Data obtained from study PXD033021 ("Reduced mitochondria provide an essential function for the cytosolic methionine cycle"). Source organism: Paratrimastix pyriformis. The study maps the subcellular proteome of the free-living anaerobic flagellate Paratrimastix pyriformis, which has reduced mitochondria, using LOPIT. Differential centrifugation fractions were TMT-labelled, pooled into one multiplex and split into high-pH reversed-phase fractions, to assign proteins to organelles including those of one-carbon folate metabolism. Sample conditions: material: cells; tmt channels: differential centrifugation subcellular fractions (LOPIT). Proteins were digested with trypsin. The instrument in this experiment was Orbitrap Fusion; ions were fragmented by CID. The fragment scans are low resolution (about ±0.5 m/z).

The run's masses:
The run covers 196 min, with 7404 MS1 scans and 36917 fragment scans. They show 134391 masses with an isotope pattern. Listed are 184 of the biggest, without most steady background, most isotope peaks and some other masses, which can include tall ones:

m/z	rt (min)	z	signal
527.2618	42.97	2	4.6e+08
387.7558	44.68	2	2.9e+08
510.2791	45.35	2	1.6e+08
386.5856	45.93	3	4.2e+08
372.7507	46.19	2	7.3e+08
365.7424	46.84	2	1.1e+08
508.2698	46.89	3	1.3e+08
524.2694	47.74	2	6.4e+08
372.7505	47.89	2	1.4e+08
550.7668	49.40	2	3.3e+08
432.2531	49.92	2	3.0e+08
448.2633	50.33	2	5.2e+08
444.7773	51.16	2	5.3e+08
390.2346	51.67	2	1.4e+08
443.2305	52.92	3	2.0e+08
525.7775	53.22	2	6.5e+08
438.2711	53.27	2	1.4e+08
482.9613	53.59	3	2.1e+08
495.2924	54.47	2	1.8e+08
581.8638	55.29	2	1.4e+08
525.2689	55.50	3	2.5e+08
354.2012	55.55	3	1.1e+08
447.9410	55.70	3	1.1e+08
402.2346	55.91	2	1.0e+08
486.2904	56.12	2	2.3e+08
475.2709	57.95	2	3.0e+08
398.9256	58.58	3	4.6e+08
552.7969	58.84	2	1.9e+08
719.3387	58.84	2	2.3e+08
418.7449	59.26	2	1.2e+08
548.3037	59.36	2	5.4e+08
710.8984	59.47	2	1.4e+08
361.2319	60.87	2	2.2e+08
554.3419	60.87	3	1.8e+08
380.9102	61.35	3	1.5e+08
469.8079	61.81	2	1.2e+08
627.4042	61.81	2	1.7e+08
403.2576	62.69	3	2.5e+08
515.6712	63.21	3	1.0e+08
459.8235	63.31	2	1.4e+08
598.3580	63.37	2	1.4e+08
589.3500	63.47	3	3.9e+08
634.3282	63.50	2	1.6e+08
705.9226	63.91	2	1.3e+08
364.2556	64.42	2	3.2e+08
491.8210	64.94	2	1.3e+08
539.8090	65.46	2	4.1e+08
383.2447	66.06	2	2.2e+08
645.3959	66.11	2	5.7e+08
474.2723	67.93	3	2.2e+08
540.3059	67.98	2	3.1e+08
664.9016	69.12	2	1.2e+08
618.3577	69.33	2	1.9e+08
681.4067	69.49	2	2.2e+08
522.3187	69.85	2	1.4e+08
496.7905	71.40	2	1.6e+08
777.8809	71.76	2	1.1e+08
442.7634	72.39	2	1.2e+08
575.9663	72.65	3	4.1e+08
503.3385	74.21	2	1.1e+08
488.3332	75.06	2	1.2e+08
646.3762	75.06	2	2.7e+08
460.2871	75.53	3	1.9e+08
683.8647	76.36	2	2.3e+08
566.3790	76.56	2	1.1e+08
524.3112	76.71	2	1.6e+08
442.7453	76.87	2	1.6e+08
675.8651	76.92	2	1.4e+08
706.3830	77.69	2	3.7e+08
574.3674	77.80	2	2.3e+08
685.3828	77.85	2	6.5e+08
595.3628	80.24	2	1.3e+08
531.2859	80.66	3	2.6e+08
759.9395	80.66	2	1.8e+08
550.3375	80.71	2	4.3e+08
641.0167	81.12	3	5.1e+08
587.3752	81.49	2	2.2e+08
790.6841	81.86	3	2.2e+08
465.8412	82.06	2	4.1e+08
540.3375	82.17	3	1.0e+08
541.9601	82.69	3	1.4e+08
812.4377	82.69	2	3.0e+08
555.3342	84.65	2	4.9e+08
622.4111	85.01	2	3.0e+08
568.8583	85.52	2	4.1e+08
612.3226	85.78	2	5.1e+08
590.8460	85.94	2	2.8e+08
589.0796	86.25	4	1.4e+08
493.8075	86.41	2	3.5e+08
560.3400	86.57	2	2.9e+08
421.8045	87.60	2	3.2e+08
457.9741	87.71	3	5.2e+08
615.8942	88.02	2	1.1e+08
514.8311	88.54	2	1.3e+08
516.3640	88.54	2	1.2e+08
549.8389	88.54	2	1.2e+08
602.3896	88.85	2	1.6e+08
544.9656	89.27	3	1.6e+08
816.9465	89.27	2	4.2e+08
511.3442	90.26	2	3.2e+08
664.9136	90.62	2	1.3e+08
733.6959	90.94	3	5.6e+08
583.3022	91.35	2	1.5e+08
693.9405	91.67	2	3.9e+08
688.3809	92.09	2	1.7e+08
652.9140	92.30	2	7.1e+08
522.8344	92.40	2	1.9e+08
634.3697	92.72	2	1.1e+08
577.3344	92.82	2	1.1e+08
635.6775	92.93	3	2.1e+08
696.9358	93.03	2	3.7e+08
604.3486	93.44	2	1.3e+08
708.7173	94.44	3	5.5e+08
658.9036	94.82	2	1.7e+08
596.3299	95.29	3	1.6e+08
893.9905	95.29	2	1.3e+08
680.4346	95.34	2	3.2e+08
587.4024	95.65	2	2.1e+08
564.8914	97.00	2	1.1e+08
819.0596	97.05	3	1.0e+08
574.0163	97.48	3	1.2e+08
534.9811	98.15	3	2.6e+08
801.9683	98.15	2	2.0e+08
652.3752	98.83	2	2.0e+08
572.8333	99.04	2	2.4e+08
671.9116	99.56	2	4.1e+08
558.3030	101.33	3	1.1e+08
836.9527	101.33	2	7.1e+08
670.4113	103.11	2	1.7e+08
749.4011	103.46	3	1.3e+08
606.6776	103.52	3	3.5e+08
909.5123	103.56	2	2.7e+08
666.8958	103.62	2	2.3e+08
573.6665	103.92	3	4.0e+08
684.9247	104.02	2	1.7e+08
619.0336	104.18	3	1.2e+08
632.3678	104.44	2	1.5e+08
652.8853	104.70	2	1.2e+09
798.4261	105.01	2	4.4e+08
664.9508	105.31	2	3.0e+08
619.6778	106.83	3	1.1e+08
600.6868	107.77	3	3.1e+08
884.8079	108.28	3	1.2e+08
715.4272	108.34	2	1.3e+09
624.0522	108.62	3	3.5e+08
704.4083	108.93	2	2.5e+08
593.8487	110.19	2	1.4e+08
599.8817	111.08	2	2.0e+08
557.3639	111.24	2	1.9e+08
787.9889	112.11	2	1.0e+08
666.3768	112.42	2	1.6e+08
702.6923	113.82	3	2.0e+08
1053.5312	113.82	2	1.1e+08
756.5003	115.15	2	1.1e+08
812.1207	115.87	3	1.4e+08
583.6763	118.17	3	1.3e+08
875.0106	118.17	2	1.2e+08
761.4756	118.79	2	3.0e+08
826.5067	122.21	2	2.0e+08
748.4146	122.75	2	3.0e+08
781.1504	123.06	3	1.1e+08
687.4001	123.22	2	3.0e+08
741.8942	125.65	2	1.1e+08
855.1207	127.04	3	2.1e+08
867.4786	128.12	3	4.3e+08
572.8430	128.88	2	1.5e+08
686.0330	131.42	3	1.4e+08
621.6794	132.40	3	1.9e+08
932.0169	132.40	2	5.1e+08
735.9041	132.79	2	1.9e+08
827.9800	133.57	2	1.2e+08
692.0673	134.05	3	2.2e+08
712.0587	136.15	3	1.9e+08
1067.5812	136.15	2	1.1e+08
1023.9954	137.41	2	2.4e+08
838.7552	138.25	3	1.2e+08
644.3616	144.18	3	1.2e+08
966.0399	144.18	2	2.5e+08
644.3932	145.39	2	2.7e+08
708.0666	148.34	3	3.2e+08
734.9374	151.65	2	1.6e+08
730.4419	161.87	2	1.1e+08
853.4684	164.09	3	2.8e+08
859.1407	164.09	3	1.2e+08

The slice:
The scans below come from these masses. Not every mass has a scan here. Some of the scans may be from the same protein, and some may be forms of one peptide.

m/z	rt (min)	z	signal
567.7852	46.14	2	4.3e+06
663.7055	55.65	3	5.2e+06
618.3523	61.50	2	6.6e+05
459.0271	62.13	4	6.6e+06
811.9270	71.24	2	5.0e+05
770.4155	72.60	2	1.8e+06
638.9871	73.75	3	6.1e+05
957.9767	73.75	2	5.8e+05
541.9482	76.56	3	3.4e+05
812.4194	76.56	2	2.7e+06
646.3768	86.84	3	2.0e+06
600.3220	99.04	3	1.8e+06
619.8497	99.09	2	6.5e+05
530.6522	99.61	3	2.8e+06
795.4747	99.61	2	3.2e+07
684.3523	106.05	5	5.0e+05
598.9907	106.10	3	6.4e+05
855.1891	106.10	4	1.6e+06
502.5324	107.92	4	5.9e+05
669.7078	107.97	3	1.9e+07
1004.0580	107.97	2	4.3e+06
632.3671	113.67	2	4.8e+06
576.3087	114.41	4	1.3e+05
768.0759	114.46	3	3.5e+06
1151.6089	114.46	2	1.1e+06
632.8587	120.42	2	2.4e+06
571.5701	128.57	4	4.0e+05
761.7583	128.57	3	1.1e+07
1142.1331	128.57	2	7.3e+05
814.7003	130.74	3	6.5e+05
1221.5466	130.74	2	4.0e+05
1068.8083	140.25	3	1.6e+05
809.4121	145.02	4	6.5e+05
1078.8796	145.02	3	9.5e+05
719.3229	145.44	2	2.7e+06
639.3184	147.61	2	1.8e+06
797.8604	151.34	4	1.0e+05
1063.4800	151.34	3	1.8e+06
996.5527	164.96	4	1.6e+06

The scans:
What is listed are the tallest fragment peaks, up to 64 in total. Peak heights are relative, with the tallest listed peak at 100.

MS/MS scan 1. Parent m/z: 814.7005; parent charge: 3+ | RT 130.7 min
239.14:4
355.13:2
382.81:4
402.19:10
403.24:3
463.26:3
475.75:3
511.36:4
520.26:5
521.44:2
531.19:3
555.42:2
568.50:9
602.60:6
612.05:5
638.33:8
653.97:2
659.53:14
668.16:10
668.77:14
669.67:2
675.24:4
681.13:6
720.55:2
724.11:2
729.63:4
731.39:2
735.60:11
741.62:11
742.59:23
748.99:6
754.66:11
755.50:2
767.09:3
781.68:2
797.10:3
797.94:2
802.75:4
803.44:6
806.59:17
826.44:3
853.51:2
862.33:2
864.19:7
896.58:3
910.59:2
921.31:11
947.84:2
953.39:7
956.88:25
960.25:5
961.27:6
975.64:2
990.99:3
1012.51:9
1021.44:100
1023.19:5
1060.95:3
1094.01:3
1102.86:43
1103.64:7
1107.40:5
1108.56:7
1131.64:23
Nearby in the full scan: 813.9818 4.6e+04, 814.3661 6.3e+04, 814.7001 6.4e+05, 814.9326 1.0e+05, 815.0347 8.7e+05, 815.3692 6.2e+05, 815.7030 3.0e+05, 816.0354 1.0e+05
Best match: [TMT6plex]-DGHGPAWANSLFEDNAEYGY (confident, 99%)
Protein: Pyruvate:ferredoxin oxidoreductase (PAPYR_5359, A0ABQ8UHW7)
Marked peaks: 239.14 (y2) | 402.19 (y3 or b2) | 531.19 (y4) | 568.50 (b9 2+) | 659.53 (b11-H2O 2+) | 668.77 (b11 2+) | 741.62 (b12 2+) | 806.59 (b13 2+) | 921.31 (b15 2+) | 956.88 (b16 2+) | 960.25 (y8) | 1102.86 (b18 2+) | 1107.40 (y9)

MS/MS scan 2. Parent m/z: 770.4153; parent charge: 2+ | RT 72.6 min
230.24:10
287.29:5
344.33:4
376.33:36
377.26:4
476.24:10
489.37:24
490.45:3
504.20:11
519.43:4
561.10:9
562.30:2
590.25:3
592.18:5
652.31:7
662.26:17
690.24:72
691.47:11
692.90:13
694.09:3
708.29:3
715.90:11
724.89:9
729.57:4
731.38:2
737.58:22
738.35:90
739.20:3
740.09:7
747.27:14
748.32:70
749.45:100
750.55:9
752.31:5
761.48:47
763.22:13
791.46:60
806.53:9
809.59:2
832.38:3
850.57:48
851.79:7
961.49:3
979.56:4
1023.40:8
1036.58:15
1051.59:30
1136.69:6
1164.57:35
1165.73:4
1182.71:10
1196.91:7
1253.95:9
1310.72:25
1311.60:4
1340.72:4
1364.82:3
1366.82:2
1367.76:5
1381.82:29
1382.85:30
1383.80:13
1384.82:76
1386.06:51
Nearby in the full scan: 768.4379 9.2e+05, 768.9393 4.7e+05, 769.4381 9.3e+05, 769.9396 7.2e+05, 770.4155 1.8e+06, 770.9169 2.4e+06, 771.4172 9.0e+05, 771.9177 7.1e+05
Best match: [TMT6plex]-GGC[Carbamidomethyl]GETPYLK[TMT6plex] (confident, 99%)
Protein: Pyruvate:ferredoxin oxidoreductase (PAPYR_5359, A0ABQ8UHW7)
Marked peaks: 287.29 (b1) | 344.33 (b2) | 376.33 (y1) | 377.26 (y1 M+1) | 476.24 (a3) | 489.37 (y2) | 504.20 (b3) | 561.10 (b4) | 562.30 (b4 M+1) | 652.31 (y3) | 690.24 (b5) | 731.38 (y4-H2O) | 749.45 (y4) | 750.55 (y4 M+1) | 761.48 (prec-H2O 2+) | 791.46 (b6) | 850.57 (y5) | 961.49 (y6-H2O) | 979.56 (y6) | 1023.40 (a8) | 1036.58 (y7) | 1051.59 (b8) | 1164.57 (b9) | 1165.73 (b9 M+1)

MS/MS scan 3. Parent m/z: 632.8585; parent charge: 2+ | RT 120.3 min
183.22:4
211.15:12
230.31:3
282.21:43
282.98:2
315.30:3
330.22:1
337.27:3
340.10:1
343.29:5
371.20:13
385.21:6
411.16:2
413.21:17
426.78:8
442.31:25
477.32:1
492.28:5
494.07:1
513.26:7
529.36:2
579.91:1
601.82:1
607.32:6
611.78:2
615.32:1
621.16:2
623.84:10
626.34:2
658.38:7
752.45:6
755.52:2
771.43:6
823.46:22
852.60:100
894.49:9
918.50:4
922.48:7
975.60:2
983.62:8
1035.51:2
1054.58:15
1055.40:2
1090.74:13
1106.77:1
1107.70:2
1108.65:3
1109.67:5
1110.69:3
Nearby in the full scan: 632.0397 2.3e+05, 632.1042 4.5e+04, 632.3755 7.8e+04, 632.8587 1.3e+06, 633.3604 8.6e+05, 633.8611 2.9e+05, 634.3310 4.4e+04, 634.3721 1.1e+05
Best match: [TMT6plex]-LVSQ[Deamidated]LFGDR (confident, 99%)
Protein: Pyruvate:ferredoxin oxidoreductase (PAPYR_5359, A0ABQ8UHW7)
Marked peaks: 315.30 (a1) | 343.29 (b1) | 442.31 (b2) | 529.36 (b3) | 607.32 (y5) | 623.84 (prec-H2O 2+) | 658.38 (b4) | 771.43 (b5) | 823.46 (y7) | 918.50 (b6) | 922.48 (y8) | 975.60 (b7) | 1090.74 (b8)

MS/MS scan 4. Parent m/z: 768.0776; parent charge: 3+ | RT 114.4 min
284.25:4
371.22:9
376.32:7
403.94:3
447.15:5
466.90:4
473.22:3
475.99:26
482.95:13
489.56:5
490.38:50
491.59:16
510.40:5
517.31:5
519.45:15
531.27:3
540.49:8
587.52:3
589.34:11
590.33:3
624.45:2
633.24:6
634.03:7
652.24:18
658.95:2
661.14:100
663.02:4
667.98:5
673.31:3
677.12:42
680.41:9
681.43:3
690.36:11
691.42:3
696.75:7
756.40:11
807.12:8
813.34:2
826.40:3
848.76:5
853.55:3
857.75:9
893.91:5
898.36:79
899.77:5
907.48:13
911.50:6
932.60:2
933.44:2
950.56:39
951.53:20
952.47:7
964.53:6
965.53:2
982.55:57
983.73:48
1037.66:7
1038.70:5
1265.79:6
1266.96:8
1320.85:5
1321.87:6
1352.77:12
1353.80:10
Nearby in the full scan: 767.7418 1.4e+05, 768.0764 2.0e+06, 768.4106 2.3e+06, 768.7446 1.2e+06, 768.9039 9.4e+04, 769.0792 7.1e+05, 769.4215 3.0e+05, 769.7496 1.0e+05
Best match: [TMT6plex]-SSIYSGSAPWSPYTVNK[TMT6plex] (confident, 99%)
Protein: Pyruvate:ferredoxin oxidoreductase (PAPYR_5359, A0ABQ8UHW7)
Marked peaks: 475.99 (y6 2+) | 482.95 (b8-H2O 2+) | 490.38 (y2) | 517.31 (b3) | 519.45 (y7 2+) | 531.27 (b9-H2O 2+) | 540.49 (b9 2+) | 589.34 (y3) | 590.33 (y3 M+1) | 624.45 (b10-H2O 2+) | 661.14 (y9 2+) | 667.98 (b11-H2O 2+) | 677.12 (b11 2+) | 680.41 (b4) | 681.43 (b4 M+1) | 690.36 (y4) | 691.42 (y4 M+1) | 807.12 (b13 2+) | 853.55 (y5) | 857.75 (b14 2+) | 898.36 (b15-H2O 2+) | 911.50 (b7) | 932.60 (y6-H2O) | 950.56 (y6) | 951.53 (y6 M+1) | 982.55 (b8) | 1037.66 (y7) | 1038.70 (y7 M+1) | 1265.79 (b10) | 1320.85 (y9) | 1352.77 (b11) | 1353.80 (b11 M+1)

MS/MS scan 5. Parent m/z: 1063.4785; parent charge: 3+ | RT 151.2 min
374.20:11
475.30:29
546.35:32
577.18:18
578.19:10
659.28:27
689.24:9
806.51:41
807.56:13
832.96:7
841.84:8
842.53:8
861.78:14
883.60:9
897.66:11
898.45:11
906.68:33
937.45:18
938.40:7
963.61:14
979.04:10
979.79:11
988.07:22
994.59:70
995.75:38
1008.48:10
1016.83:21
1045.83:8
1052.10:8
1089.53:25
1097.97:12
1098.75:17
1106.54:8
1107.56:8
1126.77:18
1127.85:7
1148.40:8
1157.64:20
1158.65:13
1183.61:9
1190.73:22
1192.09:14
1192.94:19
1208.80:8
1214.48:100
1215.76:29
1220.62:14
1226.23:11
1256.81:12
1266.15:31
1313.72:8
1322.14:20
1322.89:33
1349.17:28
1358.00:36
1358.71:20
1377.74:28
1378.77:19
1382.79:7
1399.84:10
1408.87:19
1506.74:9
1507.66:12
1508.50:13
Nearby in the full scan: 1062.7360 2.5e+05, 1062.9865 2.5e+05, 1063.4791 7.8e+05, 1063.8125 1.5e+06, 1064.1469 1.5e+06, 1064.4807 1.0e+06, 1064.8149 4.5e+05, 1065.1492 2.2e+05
Best match: DGHGPAWANSLFEDNAEYGYGMFLATAQR (confident, 99%)
Protein: Pyruvate:ferredoxin oxidoreductase (PAPYR_5359, A0ABQ8UHW7)
Marked peaks: 374.20 (y3) | 475.30 (y4) | 546.35 (y5) | 806.51 (y7) | 807.56 (y7 M+1) | 832.96 (b16-H2O 2+) | 841.84 (b16 2+) | 897.66 (b17-H2O 2+) | 906.68 (b17 2+) | 937.45 (y8) | 938.40 (y8 M+1) | 979.04 (b18-H2O 2+) | 988.07 (b18 2+) | 994.59 (y9) | 995.75 (y9 M+1) | 1016.83 (b19 2+) | 1097.97 (b20 2+) | 1098.75 (y19 2+) | 1106.54 (b11) | 1126.77 (b21 2+) | 1157.64 (y10) | 1158.65 (y10 M+1) | 1192.09 (b22 2+) | 1214.48 (y11) | 1256.81 (b23-H2O 2+) | 1322.14 (b24 2+) | 1358.00 (b25 2+) | 1377.74 (y12) | 1378.77 (y12 M+1) | 1382.79 (b13) | 1506.74 (y13) | 1507.66 (b28 2+)

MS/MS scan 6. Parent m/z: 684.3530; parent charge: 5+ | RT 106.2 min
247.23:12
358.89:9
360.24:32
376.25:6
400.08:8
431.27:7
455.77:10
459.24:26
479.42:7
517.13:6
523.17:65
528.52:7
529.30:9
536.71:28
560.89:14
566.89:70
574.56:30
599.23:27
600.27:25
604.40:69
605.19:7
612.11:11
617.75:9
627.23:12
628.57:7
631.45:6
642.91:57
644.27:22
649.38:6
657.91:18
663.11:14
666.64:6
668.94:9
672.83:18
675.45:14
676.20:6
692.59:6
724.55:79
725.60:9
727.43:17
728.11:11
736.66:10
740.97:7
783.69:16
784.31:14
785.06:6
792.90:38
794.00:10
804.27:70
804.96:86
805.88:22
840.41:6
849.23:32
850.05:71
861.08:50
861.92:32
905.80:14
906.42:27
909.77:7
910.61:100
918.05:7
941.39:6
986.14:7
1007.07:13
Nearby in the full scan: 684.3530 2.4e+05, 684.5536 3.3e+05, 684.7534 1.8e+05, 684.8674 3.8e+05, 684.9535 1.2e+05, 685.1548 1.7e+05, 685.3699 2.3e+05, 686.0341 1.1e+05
Best match: [TMT6plex]-AVHEAESYNGPSILIC[Carbamidomethyl]YSPC[Carbamidomethyl]INHSIK[TMT6plex] (fairly confident, 90%)
Protein: Pyruvate:ferredoxin oxidoreductase (PAPYR_5359, A0ABQ8UHW7)
Marked peaks: 376.25 (y1) | 400.08 (b2) | 612.11 (y13 3+) | 642.91 (y9 2+) | 724.55 (y10 2+) | 736.66 (b12 2+) | 792.90 (b13 2+) | 840.41 (b14-H2O 2+) | 849.23 (b14 2+) | 861.08 (y12 2+) | 906.42 (b15 2+) | 986.14 (b16 2+) | 1007.07 (y24 3+)

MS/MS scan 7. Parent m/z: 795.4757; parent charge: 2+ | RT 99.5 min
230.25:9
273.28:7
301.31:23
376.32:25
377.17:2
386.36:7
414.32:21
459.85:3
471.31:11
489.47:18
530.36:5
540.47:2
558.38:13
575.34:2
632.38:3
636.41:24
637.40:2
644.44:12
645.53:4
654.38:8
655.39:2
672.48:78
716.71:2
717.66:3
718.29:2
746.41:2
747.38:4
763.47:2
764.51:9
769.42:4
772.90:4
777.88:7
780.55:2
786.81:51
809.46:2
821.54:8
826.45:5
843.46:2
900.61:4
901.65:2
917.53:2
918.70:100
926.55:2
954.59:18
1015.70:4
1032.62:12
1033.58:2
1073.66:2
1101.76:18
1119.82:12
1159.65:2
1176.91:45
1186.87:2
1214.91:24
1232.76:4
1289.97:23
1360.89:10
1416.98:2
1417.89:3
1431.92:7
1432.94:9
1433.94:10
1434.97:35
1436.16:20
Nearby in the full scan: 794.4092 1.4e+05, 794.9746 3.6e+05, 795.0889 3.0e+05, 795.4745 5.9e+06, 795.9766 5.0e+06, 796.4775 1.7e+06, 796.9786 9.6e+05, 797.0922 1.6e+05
Best match: [TMT6plex]-AIGSNPGQFLK[TMT6plex] (confident, 99%)
Protein: Pyruvate:ferredoxin oxidoreductase (PAPYR_5359, A0ABQ8UHW7)
Marked peaks: 273.28 (a1) | 301.31 (b1) | 376.32 (y1) | 377.17 (y1 M+1) | 386.36 (a2) | 414.32 (b2) | 459.85 (y6 2+) | 471.31 (b3) | 489.47 (y2) | 530.36 (a4) | 540.47 (b4-H2O) | 558.38 (b4) | 636.41 (y3) | 637.40 (y3 M+1) | 644.44 (a5) | 654.38 (b5-H2O) | 672.48 (b5) | 764.51 (y4) | 769.42 (b6) | 786.81 (prec-H2O 2+) | 821.54 (y5) | 826.45 (b7) | 900.61 (y6-H2O) | 918.70 (y6) | 926.55 (a8) | 954.59 (b8) | 1015.70 (y7-NH3) | 1032.62 (y7) | 1033.58 (y7 M+1) | 1101.76 (b9) | 1119.82 (y8) | 1176.91 (y9) | 1214.91 (b10) | 1289.97 (y10)

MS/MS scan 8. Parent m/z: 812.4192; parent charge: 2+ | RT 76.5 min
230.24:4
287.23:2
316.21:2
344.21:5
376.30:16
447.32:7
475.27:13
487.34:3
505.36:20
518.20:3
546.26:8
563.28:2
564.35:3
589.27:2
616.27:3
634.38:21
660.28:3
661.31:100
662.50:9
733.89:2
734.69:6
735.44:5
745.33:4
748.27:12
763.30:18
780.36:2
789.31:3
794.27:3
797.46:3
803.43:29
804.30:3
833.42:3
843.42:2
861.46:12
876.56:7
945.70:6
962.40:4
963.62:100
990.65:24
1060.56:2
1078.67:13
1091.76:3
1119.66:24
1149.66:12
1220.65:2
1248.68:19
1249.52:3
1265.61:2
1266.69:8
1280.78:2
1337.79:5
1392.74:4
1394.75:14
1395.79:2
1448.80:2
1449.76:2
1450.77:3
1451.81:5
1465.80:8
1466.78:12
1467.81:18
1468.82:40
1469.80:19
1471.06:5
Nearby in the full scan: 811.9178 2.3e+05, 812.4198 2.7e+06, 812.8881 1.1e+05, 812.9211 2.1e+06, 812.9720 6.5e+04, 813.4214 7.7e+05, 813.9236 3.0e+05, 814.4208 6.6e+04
Best match: [TMT6plex]-GGMAN[Deamidated]SIEEEK[TMT6plex] (confident, 99%)
Protein: Pyruvate:ferredoxin oxidoreductase (PAPYR_5359, A0ABQ8UHW7)
Marked peaks: 287.23 (b1) | 316.21 (a2) | 344.21 (b2) | 376.30 (y1) | 447.32 (a3) | 475.27 (b3) | 487.34 (y2-H2O) | 505.36 (y2) | 518.20 (a4) | 546.26 (b4) | 616.27 (y3-H2O) | 634.38 (y3) | 661.31 (b5) | 662.50 (b5 M+1) | 745.33 (y4-H2O) | 748.27 (b6) | 763.30 (y4) | 803.43 (prec-H2O 2+) | 833.42 (a7) | 843.42 (b7-H2O) | 861.46 (b7) | 876.56 (y5) | 963.62 (y6) | 990.65 (b8) | 1060.56 (y7-H2O) | 1078.67 (y7) | 1119.66 (b9) | 1149.66 (y8) | 1220.65 (a10) | 1248.68 (b10) | 1249.52 (b10 M+1) | 1280.78 (y9) | 1337.79 (y10)

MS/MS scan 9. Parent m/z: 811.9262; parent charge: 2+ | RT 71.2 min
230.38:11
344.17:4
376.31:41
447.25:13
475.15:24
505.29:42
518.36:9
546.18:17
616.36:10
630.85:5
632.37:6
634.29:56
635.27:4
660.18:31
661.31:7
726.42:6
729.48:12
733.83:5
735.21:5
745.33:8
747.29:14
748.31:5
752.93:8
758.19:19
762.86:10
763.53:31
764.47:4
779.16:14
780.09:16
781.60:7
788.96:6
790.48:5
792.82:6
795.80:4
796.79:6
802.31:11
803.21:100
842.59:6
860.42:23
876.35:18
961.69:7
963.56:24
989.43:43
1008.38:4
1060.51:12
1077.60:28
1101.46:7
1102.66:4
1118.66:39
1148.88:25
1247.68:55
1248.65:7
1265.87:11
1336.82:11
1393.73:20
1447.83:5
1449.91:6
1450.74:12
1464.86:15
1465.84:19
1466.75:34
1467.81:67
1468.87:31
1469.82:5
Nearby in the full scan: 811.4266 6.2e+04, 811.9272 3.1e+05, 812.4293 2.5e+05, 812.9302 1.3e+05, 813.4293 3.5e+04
Compared with scan 8, the neutral mass is about 0.99 Da lighter. Recurring here: scan 8's b3, b4, y1, y2, y3, y4, y5 and y6.
Best match: [TMT6plex]-GGMANSIEEEK[TMT6plex] (confident, 99%)
Protein: Pyruvate:ferredoxin oxidoreductase (PAPYR_5359, A0ABQ8UHW7)
Marked peaks: 344.17 (b2) | 376.31 (y1) | 447.25 (a3) | 475.15 (b3) | 505.29 (y2) | 518.36 (a4) | 546.18 (b4) | 616.36 (y3-H2O) | 632.37 (a5) | 634.29 (y3) | 635.27 (y3 M+1) | 660.18 (b5) | 661.31 (b5 M+1) | 729.48 (b6-H2O) | 745.33 (y4-H2O) | 747.29 (b6) | 748.31 (b6 M+1) | 763.53 (y4) | 764.47 (y4 M+1) | 803.21 (prec-H2O 2+) | 842.59 (b7-H2O) | 860.42 (b7) | 876.35 (y5) | 963.56 (y6) | 989.43 (b8) | 1060.51 (y7-NH3) | 1077.60 (y7) | 1101.46 (b9-NH3) | 1102.66 (b9-NH3 M+1) | 1118.66 (b9) | 1247.68 (b10) | 1248.65 (b10 M+1) | 1336.82 (y10)

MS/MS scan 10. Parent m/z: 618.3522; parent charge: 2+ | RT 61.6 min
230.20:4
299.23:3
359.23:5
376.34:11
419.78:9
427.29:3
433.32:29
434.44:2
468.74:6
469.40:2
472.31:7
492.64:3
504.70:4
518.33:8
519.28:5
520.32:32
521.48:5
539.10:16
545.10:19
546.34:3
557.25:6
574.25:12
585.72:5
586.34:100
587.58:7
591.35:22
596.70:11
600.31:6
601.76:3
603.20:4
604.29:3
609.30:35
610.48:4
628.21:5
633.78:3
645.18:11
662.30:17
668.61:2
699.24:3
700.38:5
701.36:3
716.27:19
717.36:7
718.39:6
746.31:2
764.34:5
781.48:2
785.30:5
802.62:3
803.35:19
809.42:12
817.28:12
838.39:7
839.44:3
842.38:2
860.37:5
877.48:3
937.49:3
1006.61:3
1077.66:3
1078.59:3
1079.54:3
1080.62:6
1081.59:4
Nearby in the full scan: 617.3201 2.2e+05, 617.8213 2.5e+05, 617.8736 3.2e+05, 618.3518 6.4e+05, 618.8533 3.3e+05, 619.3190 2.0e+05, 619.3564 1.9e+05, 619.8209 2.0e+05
Best match: GAVAQFAASGK[TMT6plex] (confident, 99%)
Protein: Pyruvate:ferredoxin oxidoreductase (PAPYR_5359, A0ABQ8UHW7)
Marked peaks: 299.23 (b4) | 359.23 (y1-NH3) | 376.34 (y1) | 427.29 (b5) | 433.32 (y2) | 434.44 (y2 M+1) | 504.70 (y8 2+) | 520.32 (y3) | 521.48 (y3 M+1) | 557.25 (b6-NH3) | 574.25 (b6) | 591.35 (y4) | 609.30 (prec-H2O 2+) | 628.21 (b7-NH3) | 645.18 (b7) | 662.30 (y5) | 699.24 (b8-NH3) | 716.27 (b8) | 717.36 (b8 M+1) | 785.30 (b9-H2O) | 803.35 (b9) | 809.42 (y6) | 842.38 (b10-H2O) | 860.37 (b10) | 937.49 (y7)

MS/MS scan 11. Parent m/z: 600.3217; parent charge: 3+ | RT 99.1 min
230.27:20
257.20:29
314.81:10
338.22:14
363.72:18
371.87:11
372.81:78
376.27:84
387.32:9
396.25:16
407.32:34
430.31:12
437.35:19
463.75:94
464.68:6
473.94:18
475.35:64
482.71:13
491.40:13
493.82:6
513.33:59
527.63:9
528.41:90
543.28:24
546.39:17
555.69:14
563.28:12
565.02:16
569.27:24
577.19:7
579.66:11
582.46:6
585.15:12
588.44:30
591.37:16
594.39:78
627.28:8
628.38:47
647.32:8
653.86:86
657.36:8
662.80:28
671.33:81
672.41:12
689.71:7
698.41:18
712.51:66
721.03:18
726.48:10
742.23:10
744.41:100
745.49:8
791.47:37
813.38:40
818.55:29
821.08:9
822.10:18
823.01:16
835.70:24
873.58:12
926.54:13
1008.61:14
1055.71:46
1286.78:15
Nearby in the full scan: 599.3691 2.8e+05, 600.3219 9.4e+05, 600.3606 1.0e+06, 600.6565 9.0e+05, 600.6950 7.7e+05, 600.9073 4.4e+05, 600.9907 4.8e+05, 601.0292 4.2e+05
Best match: [TMT6plex]-EALQFW[Trp->Kynurenin]YDHK[TMT6plex] (fairly confident, 90%)
Protein: Pyruvate:ferredoxin oxidoreductase (PAPYR_5359, A0ABQ8UHW7)
Marked peaks: 257.20 (y2 2+) | 314.81 (y3 2+) | 376.27 (y1) | 396.25 (y4 2+) | 430.31 (b2) | 491.40 (y5 2+) | 513.33 (y2) | 543.28 (b3) | 565.02 (y6 2+) | 577.19 (b7-H2O 2+) | 594.39 (prec-H2O 3+) | 628.38 (y3) | 671.33 (b4) | 672.41 (b4 M+1) | 712.51 (b9 2+) | 721.03 (y9 2+) | 791.47 (y4) | 818.55 (b5) | 1008.61 (b6)

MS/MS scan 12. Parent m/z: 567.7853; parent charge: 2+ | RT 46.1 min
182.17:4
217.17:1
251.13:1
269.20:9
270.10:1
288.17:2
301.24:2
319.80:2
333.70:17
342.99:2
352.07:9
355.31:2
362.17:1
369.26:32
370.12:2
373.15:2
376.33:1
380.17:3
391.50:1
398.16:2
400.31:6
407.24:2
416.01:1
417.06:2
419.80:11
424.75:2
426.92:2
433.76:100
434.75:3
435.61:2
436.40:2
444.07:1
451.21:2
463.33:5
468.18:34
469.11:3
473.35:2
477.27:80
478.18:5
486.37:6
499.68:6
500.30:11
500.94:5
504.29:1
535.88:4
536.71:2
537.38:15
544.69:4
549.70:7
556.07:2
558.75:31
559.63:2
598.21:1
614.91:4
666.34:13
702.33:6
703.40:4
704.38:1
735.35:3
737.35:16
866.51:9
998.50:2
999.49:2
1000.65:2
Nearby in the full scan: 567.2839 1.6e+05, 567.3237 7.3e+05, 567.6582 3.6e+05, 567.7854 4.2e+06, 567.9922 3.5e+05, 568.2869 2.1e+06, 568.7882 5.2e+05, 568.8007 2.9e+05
Best match: [TMT6plex]-AVHEAESY (confident, 99%)
Protein: Pyruvate:ferredoxin oxidoreductase (PAPYR_5359, A0ABQ8UHW7)
Marked peaks: 182.17 (y1) | 269.20 (y2) | 333.70 (b4 2+) | 369.26 (b5 2+) | 380.17 (y3-H2O) | 400.31 (b2) | 433.76 (b6 2+) | 477.27 (b7 2+) | 537.38 (b3) | 558.75 (prec-H2O 2+) | 666.34 (b4) | 735.35 (y6) | 737.35 (b5) | 866.51 (b6)

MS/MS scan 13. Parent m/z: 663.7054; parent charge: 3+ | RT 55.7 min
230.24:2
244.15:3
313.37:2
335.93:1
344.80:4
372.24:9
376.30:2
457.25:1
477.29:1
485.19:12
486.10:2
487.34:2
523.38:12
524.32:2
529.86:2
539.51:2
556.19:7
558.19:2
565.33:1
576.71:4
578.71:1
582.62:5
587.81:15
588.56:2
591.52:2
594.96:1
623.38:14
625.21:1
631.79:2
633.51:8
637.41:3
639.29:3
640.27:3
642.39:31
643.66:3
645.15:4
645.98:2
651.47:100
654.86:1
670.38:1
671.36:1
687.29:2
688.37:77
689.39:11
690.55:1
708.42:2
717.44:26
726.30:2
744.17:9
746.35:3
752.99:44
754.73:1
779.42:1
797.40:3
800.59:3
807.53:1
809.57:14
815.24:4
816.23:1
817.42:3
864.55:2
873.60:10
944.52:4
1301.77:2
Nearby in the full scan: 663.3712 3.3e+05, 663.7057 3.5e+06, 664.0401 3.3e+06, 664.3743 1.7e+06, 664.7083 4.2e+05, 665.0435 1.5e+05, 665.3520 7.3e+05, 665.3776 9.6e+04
Best match: DQQIATSAEK[TMT6plex]PNTK[TMT6plex] (confident, 99%)
Protein: Pyruvate:ferredoxin oxidoreductase (PAPYR_5359, A0ABQ8UHW7)
Marked peaks: 244.15 (b2) | 344.80 (y4 2+) | 372.24 (b3) | 485.19 (b4) | 486.10 (b4 M+1) | 523.38 (y5 2+) | 556.19 (b5) | 587.81 (y6 2+) | 623.38 (y7 2+) | 639.29 (b6-H2O) | 642.39 (b10-H2O 2+) | 651.47 (b10 2+) | 688.37 (y4) | 689.39 (y4 M+1) | 708.42 (y9-H2O 2+) | 717.44 (y9 2+) | 726.30 (b7-H2O) | 744.17 (b7 or y10-H2O 2+) | 752.99 (y10 2+) | 797.40 (b8-H2O) | 800.59 (y11-H2O 2+) | 809.57 (y11 2+) | 815.24 (b8) | 816.23 (b8 M+1) | 873.60 (y12 2+) | 944.52 (b9)

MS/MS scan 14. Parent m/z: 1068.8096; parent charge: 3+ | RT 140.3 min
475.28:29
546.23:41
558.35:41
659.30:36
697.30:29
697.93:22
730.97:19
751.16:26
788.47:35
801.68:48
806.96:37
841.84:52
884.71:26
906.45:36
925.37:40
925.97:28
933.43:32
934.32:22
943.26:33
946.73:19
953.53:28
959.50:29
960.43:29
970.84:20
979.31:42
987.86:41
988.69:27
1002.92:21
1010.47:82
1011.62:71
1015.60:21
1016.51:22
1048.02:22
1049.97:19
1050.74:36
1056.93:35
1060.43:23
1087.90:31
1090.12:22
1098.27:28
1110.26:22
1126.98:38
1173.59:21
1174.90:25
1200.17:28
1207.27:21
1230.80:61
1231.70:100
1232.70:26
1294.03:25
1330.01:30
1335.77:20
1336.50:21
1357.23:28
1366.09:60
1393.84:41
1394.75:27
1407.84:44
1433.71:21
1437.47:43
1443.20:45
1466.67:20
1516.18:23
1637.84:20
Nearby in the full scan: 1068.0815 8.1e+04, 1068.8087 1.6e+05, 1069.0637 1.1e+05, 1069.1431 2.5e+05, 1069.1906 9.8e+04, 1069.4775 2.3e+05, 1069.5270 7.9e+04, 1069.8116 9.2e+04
Against scan 5, the neutral mass is about 15.99 Da heavier. Recurring here: that scan's b16 2+, b18 2+, b19 2+, y4 and y5. Shifted by that mass, divided by the ion's charge: that scan's b22 2+ to 1200.17, b24 2+ to 1330.01, y8 to 953.53, y9 to 1010.47, y10 to 1173.59.
Best match: DGHGPAWANSLFEDNAEYGYGM[Oxidation]FLATAQR (confident, 99%)
Protein: Pyruvate:ferredoxin oxidoreductase (PAPYR_5359, A0ABQ8UHW7)
Marked peaks: 475.28 (y4) | 546.23 (y5) | 659.30 (y6) | 697.30 (y12 2+) | 841.84 (b16 2+) | 906.45 (b9 or b17 2+) | 953.53 (y8) | 987.86 (b18 2+) | 1010.47 (y9) | 1016.51 (b19 2+) | 1049.97 (y18 2+) | 1098.27 (b20 2+ or y19-NH3 2+) | 1173.59 (y10) | 1200.17 (b22 2+) | 1207.27 (y21 2+) | 1230.80 (y11) | 1330.01 (b24 2+) | 1335.77 (y23 2+) | 1393.84 (y12) | 1394.75 (y12 M+1)

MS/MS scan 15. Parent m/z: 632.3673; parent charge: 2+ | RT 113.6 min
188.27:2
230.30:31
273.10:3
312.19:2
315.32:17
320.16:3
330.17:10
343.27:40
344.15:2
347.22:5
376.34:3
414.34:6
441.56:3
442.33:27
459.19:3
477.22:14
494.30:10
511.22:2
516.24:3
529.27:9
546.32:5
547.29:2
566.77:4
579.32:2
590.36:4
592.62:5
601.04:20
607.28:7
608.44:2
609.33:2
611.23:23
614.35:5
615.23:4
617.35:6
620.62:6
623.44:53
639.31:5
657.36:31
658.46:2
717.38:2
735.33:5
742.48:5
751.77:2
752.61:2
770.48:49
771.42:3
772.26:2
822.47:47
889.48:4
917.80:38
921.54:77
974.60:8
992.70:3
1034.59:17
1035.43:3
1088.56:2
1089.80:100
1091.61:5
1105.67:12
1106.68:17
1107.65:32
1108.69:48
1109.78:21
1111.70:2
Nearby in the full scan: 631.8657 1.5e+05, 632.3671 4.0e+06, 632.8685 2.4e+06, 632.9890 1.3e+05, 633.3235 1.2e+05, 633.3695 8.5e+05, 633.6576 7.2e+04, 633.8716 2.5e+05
Relative to scan 3, this peptide measures about 0.98 Da lighter. Shared peaks include scan 3's b1, b2, b3 and y5.
Best match: [TMT6plex]-LVSQLFGDR (confident, 99%)
Protein: Pyruvate:ferredoxin oxidoreductase (PAPYR_5359, A0ABQ8UHW7)
Marked peaks: 273.10 (y2-NH3) | 315.32 (a1) | 330.17 (y3-NH3) | 343.27 (b1) | 347.22 (y3) | 414.34 (a2) | 442.33 (b2) | 477.22 (y4-NH3) | 494.30 (y4) | 529.27 (b3) | 590.36 (y5-NH3) | 607.28 (y5) | 608.44 (y5 M+1) | 623.44 (prec-H2O 2+) | 657.36 (b4) | 658.46 (b4 M+1) | 717.38 (y6-H2O) | 735.33 (y6) | 742.48 (a5) | 770.48 (b5) | 771.42 (b5 M+1) | 822.47 (y7) | 921.54 (y8) | 974.60 (b7) | 1089.80 (b8)

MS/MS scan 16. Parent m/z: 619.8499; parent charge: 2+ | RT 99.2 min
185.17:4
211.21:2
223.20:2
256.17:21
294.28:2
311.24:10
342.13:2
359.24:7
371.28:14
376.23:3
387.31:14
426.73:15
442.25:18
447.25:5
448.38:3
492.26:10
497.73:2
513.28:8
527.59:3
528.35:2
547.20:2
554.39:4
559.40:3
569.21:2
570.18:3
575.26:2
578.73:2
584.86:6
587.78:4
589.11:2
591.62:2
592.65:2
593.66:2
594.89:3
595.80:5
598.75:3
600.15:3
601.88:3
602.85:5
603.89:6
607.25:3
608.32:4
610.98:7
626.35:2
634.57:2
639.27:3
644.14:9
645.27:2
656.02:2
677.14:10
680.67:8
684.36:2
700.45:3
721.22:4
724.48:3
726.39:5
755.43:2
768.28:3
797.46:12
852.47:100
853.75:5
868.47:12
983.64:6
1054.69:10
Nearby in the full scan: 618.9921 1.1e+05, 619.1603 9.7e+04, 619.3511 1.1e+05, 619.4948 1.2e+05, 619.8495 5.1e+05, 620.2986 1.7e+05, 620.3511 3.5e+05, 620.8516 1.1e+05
Best match: ALAMPELAAPVR (confident, 99%)
Protein: Pyruvate:ferredoxin oxidoreductase (PAPYR_5359, A0ABQ8UHW7)
Marked peaks: 185.17 (b2) | 256.17 (b3) | 359.24 (a4) | 371.28 (y3) | 387.31 (b4) | 426.73 (y8 2+) | 442.25 (y4) | 492.26 (y9 2+) | 513.28 (y5) | 610.98 (prec-H2O 2+) | 626.35 (y6) | 726.39 (b7) | 797.46 (b8) | 852.47 (y8) | 868.47 (b9) | 983.64 (y9) | 1054.69 (y10)

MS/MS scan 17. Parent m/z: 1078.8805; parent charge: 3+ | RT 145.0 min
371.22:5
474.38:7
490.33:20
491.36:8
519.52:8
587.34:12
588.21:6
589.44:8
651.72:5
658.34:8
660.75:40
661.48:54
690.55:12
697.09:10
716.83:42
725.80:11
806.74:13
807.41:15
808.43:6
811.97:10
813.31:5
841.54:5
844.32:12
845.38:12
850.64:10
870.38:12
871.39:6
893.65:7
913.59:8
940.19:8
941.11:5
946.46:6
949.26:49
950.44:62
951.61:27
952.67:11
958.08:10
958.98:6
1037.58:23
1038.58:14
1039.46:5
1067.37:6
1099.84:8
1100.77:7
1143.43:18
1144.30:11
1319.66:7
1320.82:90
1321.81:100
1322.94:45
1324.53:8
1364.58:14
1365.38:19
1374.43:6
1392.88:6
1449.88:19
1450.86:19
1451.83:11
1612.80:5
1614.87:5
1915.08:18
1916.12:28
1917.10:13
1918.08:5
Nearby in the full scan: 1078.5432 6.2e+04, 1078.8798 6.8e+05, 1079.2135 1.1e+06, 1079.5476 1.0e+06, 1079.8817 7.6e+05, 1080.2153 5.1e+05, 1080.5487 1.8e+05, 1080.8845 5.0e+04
Compared with scan 4, this peptide measures about 932.41 Da heavier. Shared peaks include that scan's y2, y3, y4, y6, y7, y7 2+, y9 and y9 2+. Shifted by that mass, divided by the ion's charge: that scan's b3 to 1449.88 (b12 here), b4 to 1612.80 (b13 here), b8 to 1915.08 (b17 here), b11 2+ to 1143.43 (b20 2+ here).
Best match: [TMT6plex]-MIIAN[Deamidated]ATGC[Carbamidomethyl]SSIYSGSAPWSPYTVNK[TMT6plex] (fairly confident, 85%)
Protein: Pyruvate:ferredoxin oxidoreductase (PAPYR_5359, A0ABQ8UHW7)
Marked peaks: 474.38 (b2) | 490.33 (y2) | 491.36 (y2 M+1) | 519.52 (y7 2+) | 587.34 (b3) | 588.21 (b3 M+1) | 589.44 (y3) | 658.34 (b4) | 660.75 (y9 2+) | 690.55 (y4) | 806.74 (b13 2+) | 811.97 (y13 2+) | 841.54 (b14-H2O 2+) | 844.32 (b6) | 850.64 (b14 2+) | 870.38 (b15-H2O 2+ or b15-NH3 2+) | 893.65 (y14 2+) | 913.59 (b16-H2O 2+) | 949.26 (b17-H2O 2+) | 950.44 (y6) | 951.61 (y6 M+1) | 958.08 (b17 2+) | 1037.58 (y7) | 1038.58 (y7 M+1) | 1099.84 (b19 2+) | 1143.43 (b20 2+) | 1319.66 (b11-NH3) | 1320.82 (y9) | 1324.53 (y23 2+) | 1449.88 (b12) | 1450.86 (b12 M+1) | 1612.80 (b13) | 1915.08 (b17)

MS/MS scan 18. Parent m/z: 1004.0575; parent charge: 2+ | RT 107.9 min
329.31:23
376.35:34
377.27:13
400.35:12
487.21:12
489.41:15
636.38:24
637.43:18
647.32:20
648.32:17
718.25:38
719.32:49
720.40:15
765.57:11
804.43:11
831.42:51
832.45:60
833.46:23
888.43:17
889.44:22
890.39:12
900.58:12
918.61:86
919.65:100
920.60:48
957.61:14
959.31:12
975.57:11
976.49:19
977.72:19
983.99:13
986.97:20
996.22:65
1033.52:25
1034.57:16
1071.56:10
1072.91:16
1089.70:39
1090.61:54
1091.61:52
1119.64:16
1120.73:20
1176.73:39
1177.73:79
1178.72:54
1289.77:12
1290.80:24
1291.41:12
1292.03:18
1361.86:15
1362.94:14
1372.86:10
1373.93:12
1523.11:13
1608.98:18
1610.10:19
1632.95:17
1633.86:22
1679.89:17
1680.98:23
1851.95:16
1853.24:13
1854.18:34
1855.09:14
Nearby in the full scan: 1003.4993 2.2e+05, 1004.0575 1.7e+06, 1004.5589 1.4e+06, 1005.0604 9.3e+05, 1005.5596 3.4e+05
Against scan 7, the neutral mass is about 417.16 Da heavier. The peaks in common include scan 7's y1, y2, y3, y6, y8, y9 and y10. Moved by the same mass: scan 7's b1 to 718.25 (b5 here), b2 to 831.42 (b6 here), b3 to 888.43 (b7 here), b4 to 975.57 (b8 here), b5 to 1089.70 (b9 here).
Best match: [TMT6plex]-VASC[Carbamidomethyl]AIGSNPGQFLK[TMT6plex] (confident, 99%)
Protein: Pyruvate:ferredoxin oxidoreductase (PAPYR_5359, A0ABQ8UHW7)
Marked peaks: 329.31 (b1) | 376.35 (y1) | 377.27 (y1 M+1) | 400.35 (b2) | 487.21 (b3) | 489.41 (y2) | 636.38 (y3) | 647.32 (b4) | 718.25 (b5) | 804.43 (y13 2+ or y5-NH3) | 831.42 (b6) | 888.43 (b7) | 900.58 (y6-H2O) | 918.61 (y6) | 957.61 (b8-H2O) | 975.57 (b8) | 1071.56 (b9-H2O) | 1089.70 (b9) | 1119.64 (y8) | 1176.73 (y9) | 1289.77 (y10)

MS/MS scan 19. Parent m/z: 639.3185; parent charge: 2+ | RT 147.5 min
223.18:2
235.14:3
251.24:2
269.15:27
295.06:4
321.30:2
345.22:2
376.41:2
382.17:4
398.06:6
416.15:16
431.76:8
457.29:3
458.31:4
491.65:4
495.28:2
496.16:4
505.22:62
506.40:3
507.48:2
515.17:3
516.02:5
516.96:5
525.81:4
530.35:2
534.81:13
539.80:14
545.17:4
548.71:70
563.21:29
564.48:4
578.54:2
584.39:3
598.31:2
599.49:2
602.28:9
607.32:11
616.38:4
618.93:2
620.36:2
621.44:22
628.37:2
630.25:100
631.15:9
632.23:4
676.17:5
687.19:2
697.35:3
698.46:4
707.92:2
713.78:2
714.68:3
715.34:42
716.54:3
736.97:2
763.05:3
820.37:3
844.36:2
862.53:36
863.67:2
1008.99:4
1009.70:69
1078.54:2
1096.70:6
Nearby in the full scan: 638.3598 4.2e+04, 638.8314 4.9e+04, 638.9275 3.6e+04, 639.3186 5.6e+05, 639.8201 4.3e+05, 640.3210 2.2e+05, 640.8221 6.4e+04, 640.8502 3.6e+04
Best match: [TMT6plex]-DLGSIFM[Oxidation]SY (confident, 99%)
Protein: Pyruvate:ferredoxin oxidoreductase (PAPYR_5359, A0ABQ8UHW7)
Marked peaks: 251.24 (y2-H2O) | 269.15 (y2) | 345.22 (b1) | 398.06 (y3-H2O) | 416.15 (y3) | 458.31 (b2) | 515.17 (b3) | 545.17 (y4-H2O) | 563.21 (y4) | 584.39 (b4-H2O) | 602.28 (b4) | 630.25 (prec-H2O 2+) | 676.17 (y5) | 697.35 (b5-H2O) | 715.34 (b5) | 820.37 (y7) | 862.53 (b6) | 863.67 (b6 M+1) | 1009.70 (b7) | 1078.54 (b8-H2O) | 1096.70 (b8)

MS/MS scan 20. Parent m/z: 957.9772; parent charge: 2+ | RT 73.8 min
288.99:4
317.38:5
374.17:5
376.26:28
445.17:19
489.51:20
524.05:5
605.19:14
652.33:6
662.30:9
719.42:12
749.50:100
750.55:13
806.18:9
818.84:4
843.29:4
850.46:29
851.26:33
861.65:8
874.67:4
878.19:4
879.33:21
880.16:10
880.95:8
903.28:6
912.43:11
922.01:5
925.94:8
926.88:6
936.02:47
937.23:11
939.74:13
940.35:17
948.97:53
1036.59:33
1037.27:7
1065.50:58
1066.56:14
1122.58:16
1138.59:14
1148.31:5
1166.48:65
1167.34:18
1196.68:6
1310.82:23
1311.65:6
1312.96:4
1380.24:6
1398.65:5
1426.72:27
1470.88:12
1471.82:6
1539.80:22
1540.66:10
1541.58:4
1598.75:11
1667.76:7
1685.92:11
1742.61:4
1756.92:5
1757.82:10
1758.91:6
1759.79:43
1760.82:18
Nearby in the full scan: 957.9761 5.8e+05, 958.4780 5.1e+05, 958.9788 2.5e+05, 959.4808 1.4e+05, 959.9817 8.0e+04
Compared with scan 2, this peptide measures about 375.12 Da heavier. The peaks in common include that scan's y1, y2, y3, y4, y5 and y7. Moved by the same mass: that scan's b1 to 662.30 (b5 here), b2 to 719.42 (b6 here), b3 to 879.33 (b7 here), b5 to 1065.50 (b9 here), b6 to 1166.48 (b10 here).
Best match: [TMT6plex]-SGAC[Carbamidomethyl]GGC[Carbamidomethyl]GETPYLK[TMT6plex] (confident, 99%)
Protein: Pyruvate:ferredoxin oxidoreductase (PAPYR_5359, A0ABQ8UHW7)
Marked peaks: 317.38 (b1) | 374.17 (b2) | 376.26 (y1) | 445.17 (b3) | 489.51 (y2) | 605.19 (b4) | 652.33 (y3) | 662.30 (b5) | 719.42 (b6) | 749.50 (y4) | 750.55 (y4 M+1) | 850.46 (y5) | 879.33 (b7) | 880.16 (b7 M+1) | 948.97 (prec-H2O 2+) | 1036.59 (y7) | 1065.50 (b9) | 1066.56 (b9 M+1) | 1148.31 (b10-H2O) | 1166.48 (b10) | 1167.34 (b10 M+1) | 1196.68 (y8) | 1310.82 (y10) | 1311.65 (y10 M+1) | 1398.65 (a12) | 1426.72 (b12) | 1470.88 (y11) | 1471.82 (y11 M+1) | 1539.80 (b13) | 1540.66 (b13 M+1) | 1598.75 (y13)

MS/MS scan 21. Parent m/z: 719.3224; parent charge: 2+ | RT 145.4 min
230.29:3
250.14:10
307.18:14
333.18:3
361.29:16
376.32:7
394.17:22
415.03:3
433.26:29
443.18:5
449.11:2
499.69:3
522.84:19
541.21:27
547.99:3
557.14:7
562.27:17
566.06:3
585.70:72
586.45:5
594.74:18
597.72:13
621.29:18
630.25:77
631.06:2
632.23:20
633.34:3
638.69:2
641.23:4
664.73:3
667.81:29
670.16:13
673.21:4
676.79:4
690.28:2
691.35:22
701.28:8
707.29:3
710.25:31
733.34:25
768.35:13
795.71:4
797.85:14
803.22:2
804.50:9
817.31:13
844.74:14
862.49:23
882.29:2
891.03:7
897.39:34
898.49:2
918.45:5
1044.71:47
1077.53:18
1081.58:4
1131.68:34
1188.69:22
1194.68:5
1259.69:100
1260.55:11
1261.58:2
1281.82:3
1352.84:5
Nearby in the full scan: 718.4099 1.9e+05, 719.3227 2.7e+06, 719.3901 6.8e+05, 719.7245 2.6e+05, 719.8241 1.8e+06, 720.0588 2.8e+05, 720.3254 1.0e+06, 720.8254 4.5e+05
Best match: [TMT6plex]-MPYFEFSGAC[Carbamidomethyl] (confident, 99%)
Protein: Pyruvate:ferredoxin oxidoreductase (PAPYR_5359, A0ABQ8UHW7)
Marked peaks: 250.14 (y2) | 307.18 (y3) | 333.18 (a1) | 361.29 (b1) | 376.32 (y4-H2O) | 394.17 (y4) | 541.21 (y5) | 621.29 (b3) | 670.16 (y6) | 710.25 (prec-H2O 2+) | 768.35 (b4) | 817.31 (y7) | 897.39 (b5) | 898.49 (b5 M+1) | 1044.71 (b6) | 1077.53 (y9) | 1131.68 (b7) | 1188.69 (b8) | 1259.69 (b9) | 1260.55 (b9 M+1)

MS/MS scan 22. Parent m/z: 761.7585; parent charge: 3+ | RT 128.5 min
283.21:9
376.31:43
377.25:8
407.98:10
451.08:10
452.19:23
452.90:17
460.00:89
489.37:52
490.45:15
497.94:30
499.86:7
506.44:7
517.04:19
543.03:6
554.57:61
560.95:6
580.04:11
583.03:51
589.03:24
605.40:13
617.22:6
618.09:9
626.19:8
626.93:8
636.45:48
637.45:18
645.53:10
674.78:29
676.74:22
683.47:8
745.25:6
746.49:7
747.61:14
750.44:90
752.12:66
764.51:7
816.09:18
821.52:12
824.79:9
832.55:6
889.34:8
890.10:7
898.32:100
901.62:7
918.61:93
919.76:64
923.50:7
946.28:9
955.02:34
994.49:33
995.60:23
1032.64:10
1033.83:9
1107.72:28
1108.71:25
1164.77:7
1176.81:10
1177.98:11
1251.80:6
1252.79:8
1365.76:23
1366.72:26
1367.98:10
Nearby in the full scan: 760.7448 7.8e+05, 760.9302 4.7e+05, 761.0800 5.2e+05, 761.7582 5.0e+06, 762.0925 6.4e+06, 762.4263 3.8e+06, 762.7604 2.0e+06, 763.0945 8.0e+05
Relative to scan 18, the neutral mass is about 276.15 Da heavier. The peaks in common include scan 18's y1, y2, y3, y6 and y9. Shifted by that mass: scan 18's b1 to 605.40 (b3 here), b4 to 923.50 (b6 here), b5 to 994.49 (b7 here), b6 to 1107.72 (b8 here), b7 to 1164.77 (b9 here).
Best match: [TMT6plex]-IYVASC[Carbamidomethyl]AIGSNPGQFLK[TMT6plex] (confident, 99%)
Protein: Pyruvate:ferredoxin oxidoreductase (PAPYR_5359, A0ABQ8UHW7)
Marked peaks: 376.31 (y1) | 377.25 (y1 M+1) | 460.00 (y6 2+) | 489.37 (y2) | 490.45 (y2 M+1) | 497.94 (b7 2+) | 506.44 (b2) | 517.04 (y7 2+) | 554.57 (b8 2+) | 580.04 (y9-H2O 2+) | 583.03 (b9 2+) | 589.03 (y9 2+) | 605.40 (b3) | 617.22 (b10-H2O 2+) | 636.45 (y3) | 637.45 (y3 M+1) | 645.53 (y10 2+) | 683.47 (b11 2+) | 764.51 (y4) | 821.52 (y5) | 824.79 (b14 2+) | 898.32 (b15 2+) | 901.62 (y6-NH3) | 918.61 (y6) | 919.76 (y6 M+1) | 923.50 (b6) | 994.49 (b7) | 995.60 (b7 M+1) | 1032.64 (y7) | 1107.72 (b8) | 1108.71 (b8 M+1) | 1164.77 (b9) | 1176.81 (y9) | 1251.80 (b10) | 1365.76 (b11)

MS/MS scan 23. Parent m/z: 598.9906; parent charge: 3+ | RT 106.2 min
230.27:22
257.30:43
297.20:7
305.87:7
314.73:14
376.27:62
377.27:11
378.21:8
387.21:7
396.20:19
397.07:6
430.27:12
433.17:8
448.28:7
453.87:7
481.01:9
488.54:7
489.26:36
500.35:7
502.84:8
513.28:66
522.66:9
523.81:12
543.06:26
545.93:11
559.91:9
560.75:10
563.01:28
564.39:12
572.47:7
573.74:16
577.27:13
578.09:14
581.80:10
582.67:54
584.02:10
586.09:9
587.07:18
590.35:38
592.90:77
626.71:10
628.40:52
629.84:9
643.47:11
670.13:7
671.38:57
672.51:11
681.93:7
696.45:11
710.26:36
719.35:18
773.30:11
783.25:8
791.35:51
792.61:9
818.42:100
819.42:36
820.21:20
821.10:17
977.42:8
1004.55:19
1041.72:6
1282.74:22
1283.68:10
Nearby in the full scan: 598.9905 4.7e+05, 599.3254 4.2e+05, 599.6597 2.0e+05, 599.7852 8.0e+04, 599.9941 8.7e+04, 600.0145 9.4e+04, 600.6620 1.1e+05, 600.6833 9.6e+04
Against scan 11, this peptide measures about 3.99 Da lighter. The peaks in common include that scan's b5, y1, y2, y2 2+, y3, y3 2+, y4 and y4 2+. Moved by the same mass, divided by the ion's charge: that scan's b6 to 1004.55, b9 2+ to 710.26, y5 2+ to 489.26, y6 2+ to 563.01, y9 2+ to 719.35.
Best match: [TMT6plex]-EALQFWYDHK[TMT6plex] (confident, 99%)
Protein: Pyruvate:ferredoxin oxidoreductase (PAPYR_5359, A0ABQ8UHW7)
Marked peaks: 257.30 (y2 2+) | 314.73 (y3 2+) | 376.27 (y1) | 377.27 (y1 M+1) | 396.20 (y4 2+) | 430.27 (b2) | 489.26 (y5 2+) | 502.84 (b6 2+) | 513.28 (y2) | 563.01 (y6 2+) | 592.90 (prec-H2O 3+) | 626.71 (y7 2+) | 628.40 (y3) | 671.38 (b4) | 672.51 (b4 M+1) | 710.26 (b9 2+) | 719.35 (y9 2+) | 791.35 (y4) | 818.42 (b5) | 819.42 (b5 M+1) | 977.42 (y5) | 1004.55 (b6) | 1282.74 (b8) | 1283.68 (b8 M+1)

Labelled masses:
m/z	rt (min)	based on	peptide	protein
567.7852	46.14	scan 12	[TMT6plex]-AVHEAESY	Pyruvate:ferredoxin oxidoreductase (A0ABQ8UHW7)
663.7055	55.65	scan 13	DQQIATSAEK[TMT6plex]PNTK[TMT6plex]	Pyruvate:ferredoxin oxidoreductase (A0ABQ8UHW7)
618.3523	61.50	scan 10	GAVAQFAASGK[TMT6plex]	Pyruvate:ferredoxin oxidoreductase (A0ABQ8UHW7)
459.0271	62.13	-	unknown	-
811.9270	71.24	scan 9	[TMT6plex]-GGMANSIEEEK[TMT6plex]	Pyruvate:ferredoxin oxidoreductase (A0ABQ8UHW7)
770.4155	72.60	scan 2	[TMT6plex]-GGC[Carbamidomethyl]GETPYLK[TMT6plex]	Pyruvate:ferredoxin oxidoreductase (A0ABQ8UHW7)
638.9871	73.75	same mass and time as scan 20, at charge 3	[TMT6plex]-SGAC[Carbamidomethyl]GGC[Carbamidomethyl]GETPYLK[TMT6plex]	Pyruvate:ferredoxin oxidoreductase (A0ABQ8UHW7)
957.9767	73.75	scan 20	[TMT6plex]-SGAC[Carbamidomethyl]GGC[Carbamidomethyl]GETPYLK[TMT6plex]	Pyruvate:ferredoxin oxidoreductase (A0ABQ8UHW7)
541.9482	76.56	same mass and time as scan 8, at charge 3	[TMT6plex]-GGMAN[Deamidated]SIEEEK[TMT6plex]	Pyruvate:ferredoxin oxidoreductase (A0ABQ8UHW7)
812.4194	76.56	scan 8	[TMT6plex]-GGMAN[Deamidated]SIEEEK[TMT6plex]	Pyruvate:ferredoxin oxidoreductase (A0ABQ8UHW7)
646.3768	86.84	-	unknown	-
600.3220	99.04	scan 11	[TMT6plex]-EALQFW[Trp->Kynurenin]YDHK[TMT6plex]	Pyruvate:ferredoxin oxidoreductase (A0ABQ8UHW7)
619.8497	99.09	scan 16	ALAMPELAAPVR	Pyruvate:ferredoxin oxidoreductase (A0ABQ8UHW7)
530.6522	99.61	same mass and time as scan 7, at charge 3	[TMT6plex]-AIGSNPGQFLK[TMT6plex]	Pyruvate:ferredoxin oxidoreductase (A0ABQ8UHW7)
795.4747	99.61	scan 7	[TMT6plex]-AIGSNPGQFLK[TMT6plex]	Pyruvate:ferredoxin oxidoreductase (A0ABQ8UHW7)
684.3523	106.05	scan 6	[TMT6plex]-AVHEAESYNGPSILIC[Carbamidomethyl]YSPC[Carbamidomethyl]INHSIK[TMT6plex]	Pyruvate:ferredoxin oxidoreductase (A0ABQ8UHW7)
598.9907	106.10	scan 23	[TMT6plex]-EALQFWYDHK[TMT6plex]	Pyruvate:ferredoxin oxidoreductase (A0ABQ8UHW7)
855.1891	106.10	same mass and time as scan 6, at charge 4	[TMT6plex]-AVHEAESYNGPSILIC[Carbamidomethyl]YSPC[Carbamidomethyl]INHSIK[TMT6plex]	Pyruvate:ferredoxin oxidoreductase (A0ABQ8UHW7)
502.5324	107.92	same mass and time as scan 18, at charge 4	[TMT6plex]-VASC[Carbamidomethyl]AIGSNPGQFLK[TMT6plex]	Pyruvate:ferredoxin oxidoreductase (A0ABQ8UHW7)
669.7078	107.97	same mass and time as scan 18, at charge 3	[TMT6plex]-VASC[Carbamidomethyl]AIGSNPGQFLK[TMT6plex]	Pyruvate:ferredoxin oxidoreductase (A0ABQ8UHW7)
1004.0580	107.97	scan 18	[TMT6plex]-VASC[Carbamidomethyl]AIGSNPGQFLK[TMT6plex]	Pyruvate:ferredoxin oxidoreductase (A0ABQ8UHW7)
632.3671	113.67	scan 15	[TMT6plex]-LVSQLFGDR	Pyruvate:ferredoxin oxidoreductase (A0ABQ8UHW7)
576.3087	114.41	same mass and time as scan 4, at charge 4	[TMT6plex]-SSIYSGSAPWSPYTVNK[TMT6plex]	Pyruvate:ferredoxin oxidoreductase (A0ABQ8UHW7)
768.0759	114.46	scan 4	[TMT6plex]-SSIYSGSAPWSPYTVNK[TMT6plex]	Pyruvate:ferredoxin oxidoreductase (A0ABQ8UHW7)
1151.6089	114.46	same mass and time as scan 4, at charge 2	[TMT6plex]-SSIYSGSAPWSPYTVNK[TMT6plex]	Pyruvate:ferredoxin oxidoreductase (A0ABQ8UHW7)
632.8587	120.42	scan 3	[TMT6plex]-LVSQ[Deamidated]LFGDR	Pyruvate:ferredoxin oxidoreductase (A0ABQ8UHW7)
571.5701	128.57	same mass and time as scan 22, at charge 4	[TMT6plex]-IYVASC[Carbamidomethyl]AIGSNPGQFLK[TMT6plex]	Pyruvate:ferredoxin oxidoreductase (A0ABQ8UHW7)
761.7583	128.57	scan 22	[TMT6plex]-IYVASC[Carbamidomethyl]AIGSNPGQFLK[TMT6plex]	Pyruvate:ferredoxin oxidoreductase (A0ABQ8UHW7)
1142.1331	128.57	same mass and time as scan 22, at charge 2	[TMT6plex]-IYVASC[Carbamidomethyl]AIGSNPGQFLK[TMT6plex]	Pyruvate:ferredoxin oxidoreductase (A0ABQ8UHW7)
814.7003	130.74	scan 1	[TMT6plex]-DGHGPAWANSLFEDNAEYGY	Pyruvate:ferredoxin oxidoreductase (A0ABQ8UHW7)
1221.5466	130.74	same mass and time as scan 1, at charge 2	[TMT6plex]-DGHGPAWANSLFEDNAEYGY	Pyruvate:ferredoxin oxidoreductase (A0ABQ8UHW7)
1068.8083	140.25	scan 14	DGHGPAWANSLFEDNAEYGYGM[Oxidation]FLATAQR	Pyruvate:ferredoxin oxidoreductase (A0ABQ8UHW7)
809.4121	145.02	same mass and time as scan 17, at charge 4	[TMT6plex]-MIIAN[Deamidated]ATGC[Carbamidomethyl]SSIYSGSAPWSPYTVNK[TMT6plex]	Pyruvate:ferredoxin oxidoreductase (A0ABQ8UHW7)
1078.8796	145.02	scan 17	[TMT6plex]-MIIAN[Deamidated]ATGC[Carbamidomethyl]SSIYSGSAPWSPYTVNK[TMT6plex]	Pyruvate:ferredoxin oxidoreductase (A0ABQ8UHW7)
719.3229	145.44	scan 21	[TMT6plex]-MPYFEFSGAC[Carbamidomethyl]	Pyruvate:ferredoxin oxidoreductase (A0ABQ8UHW7)
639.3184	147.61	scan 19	[TMT6plex]-DLGSIFM[Oxidation]SY	Pyruvate:ferredoxin oxidoreductase (A0ABQ8UHW7)
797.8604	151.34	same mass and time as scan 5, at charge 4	DGHGPAWANSLFEDNAEYGYGMFLATAQR	Pyruvate:ferredoxin oxidoreductase (A0ABQ8UHW7)
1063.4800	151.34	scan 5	DGHGPAWANSLFEDNAEYGYGMFLATAQR	Pyruvate:ferredoxin oxidoreductase (A0ABQ8UHW7)
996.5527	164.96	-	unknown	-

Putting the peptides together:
- Scans 1, 2, 3, 4, 5, 6, 7, 8, 9, 10, 11, 12, 13, 14, 15, 16, 17, 18, 19, 20, 21, 22 and 23: 19 peptides of Pyruvate:ferredoxin oxidoreductase (PAPYR_5359, A0ABQ8UHW7). These scans cover residues 790-803, 809-892, 903-924, 1016-1026, 1032-1040 and 1043-1096 of its 1200 residues.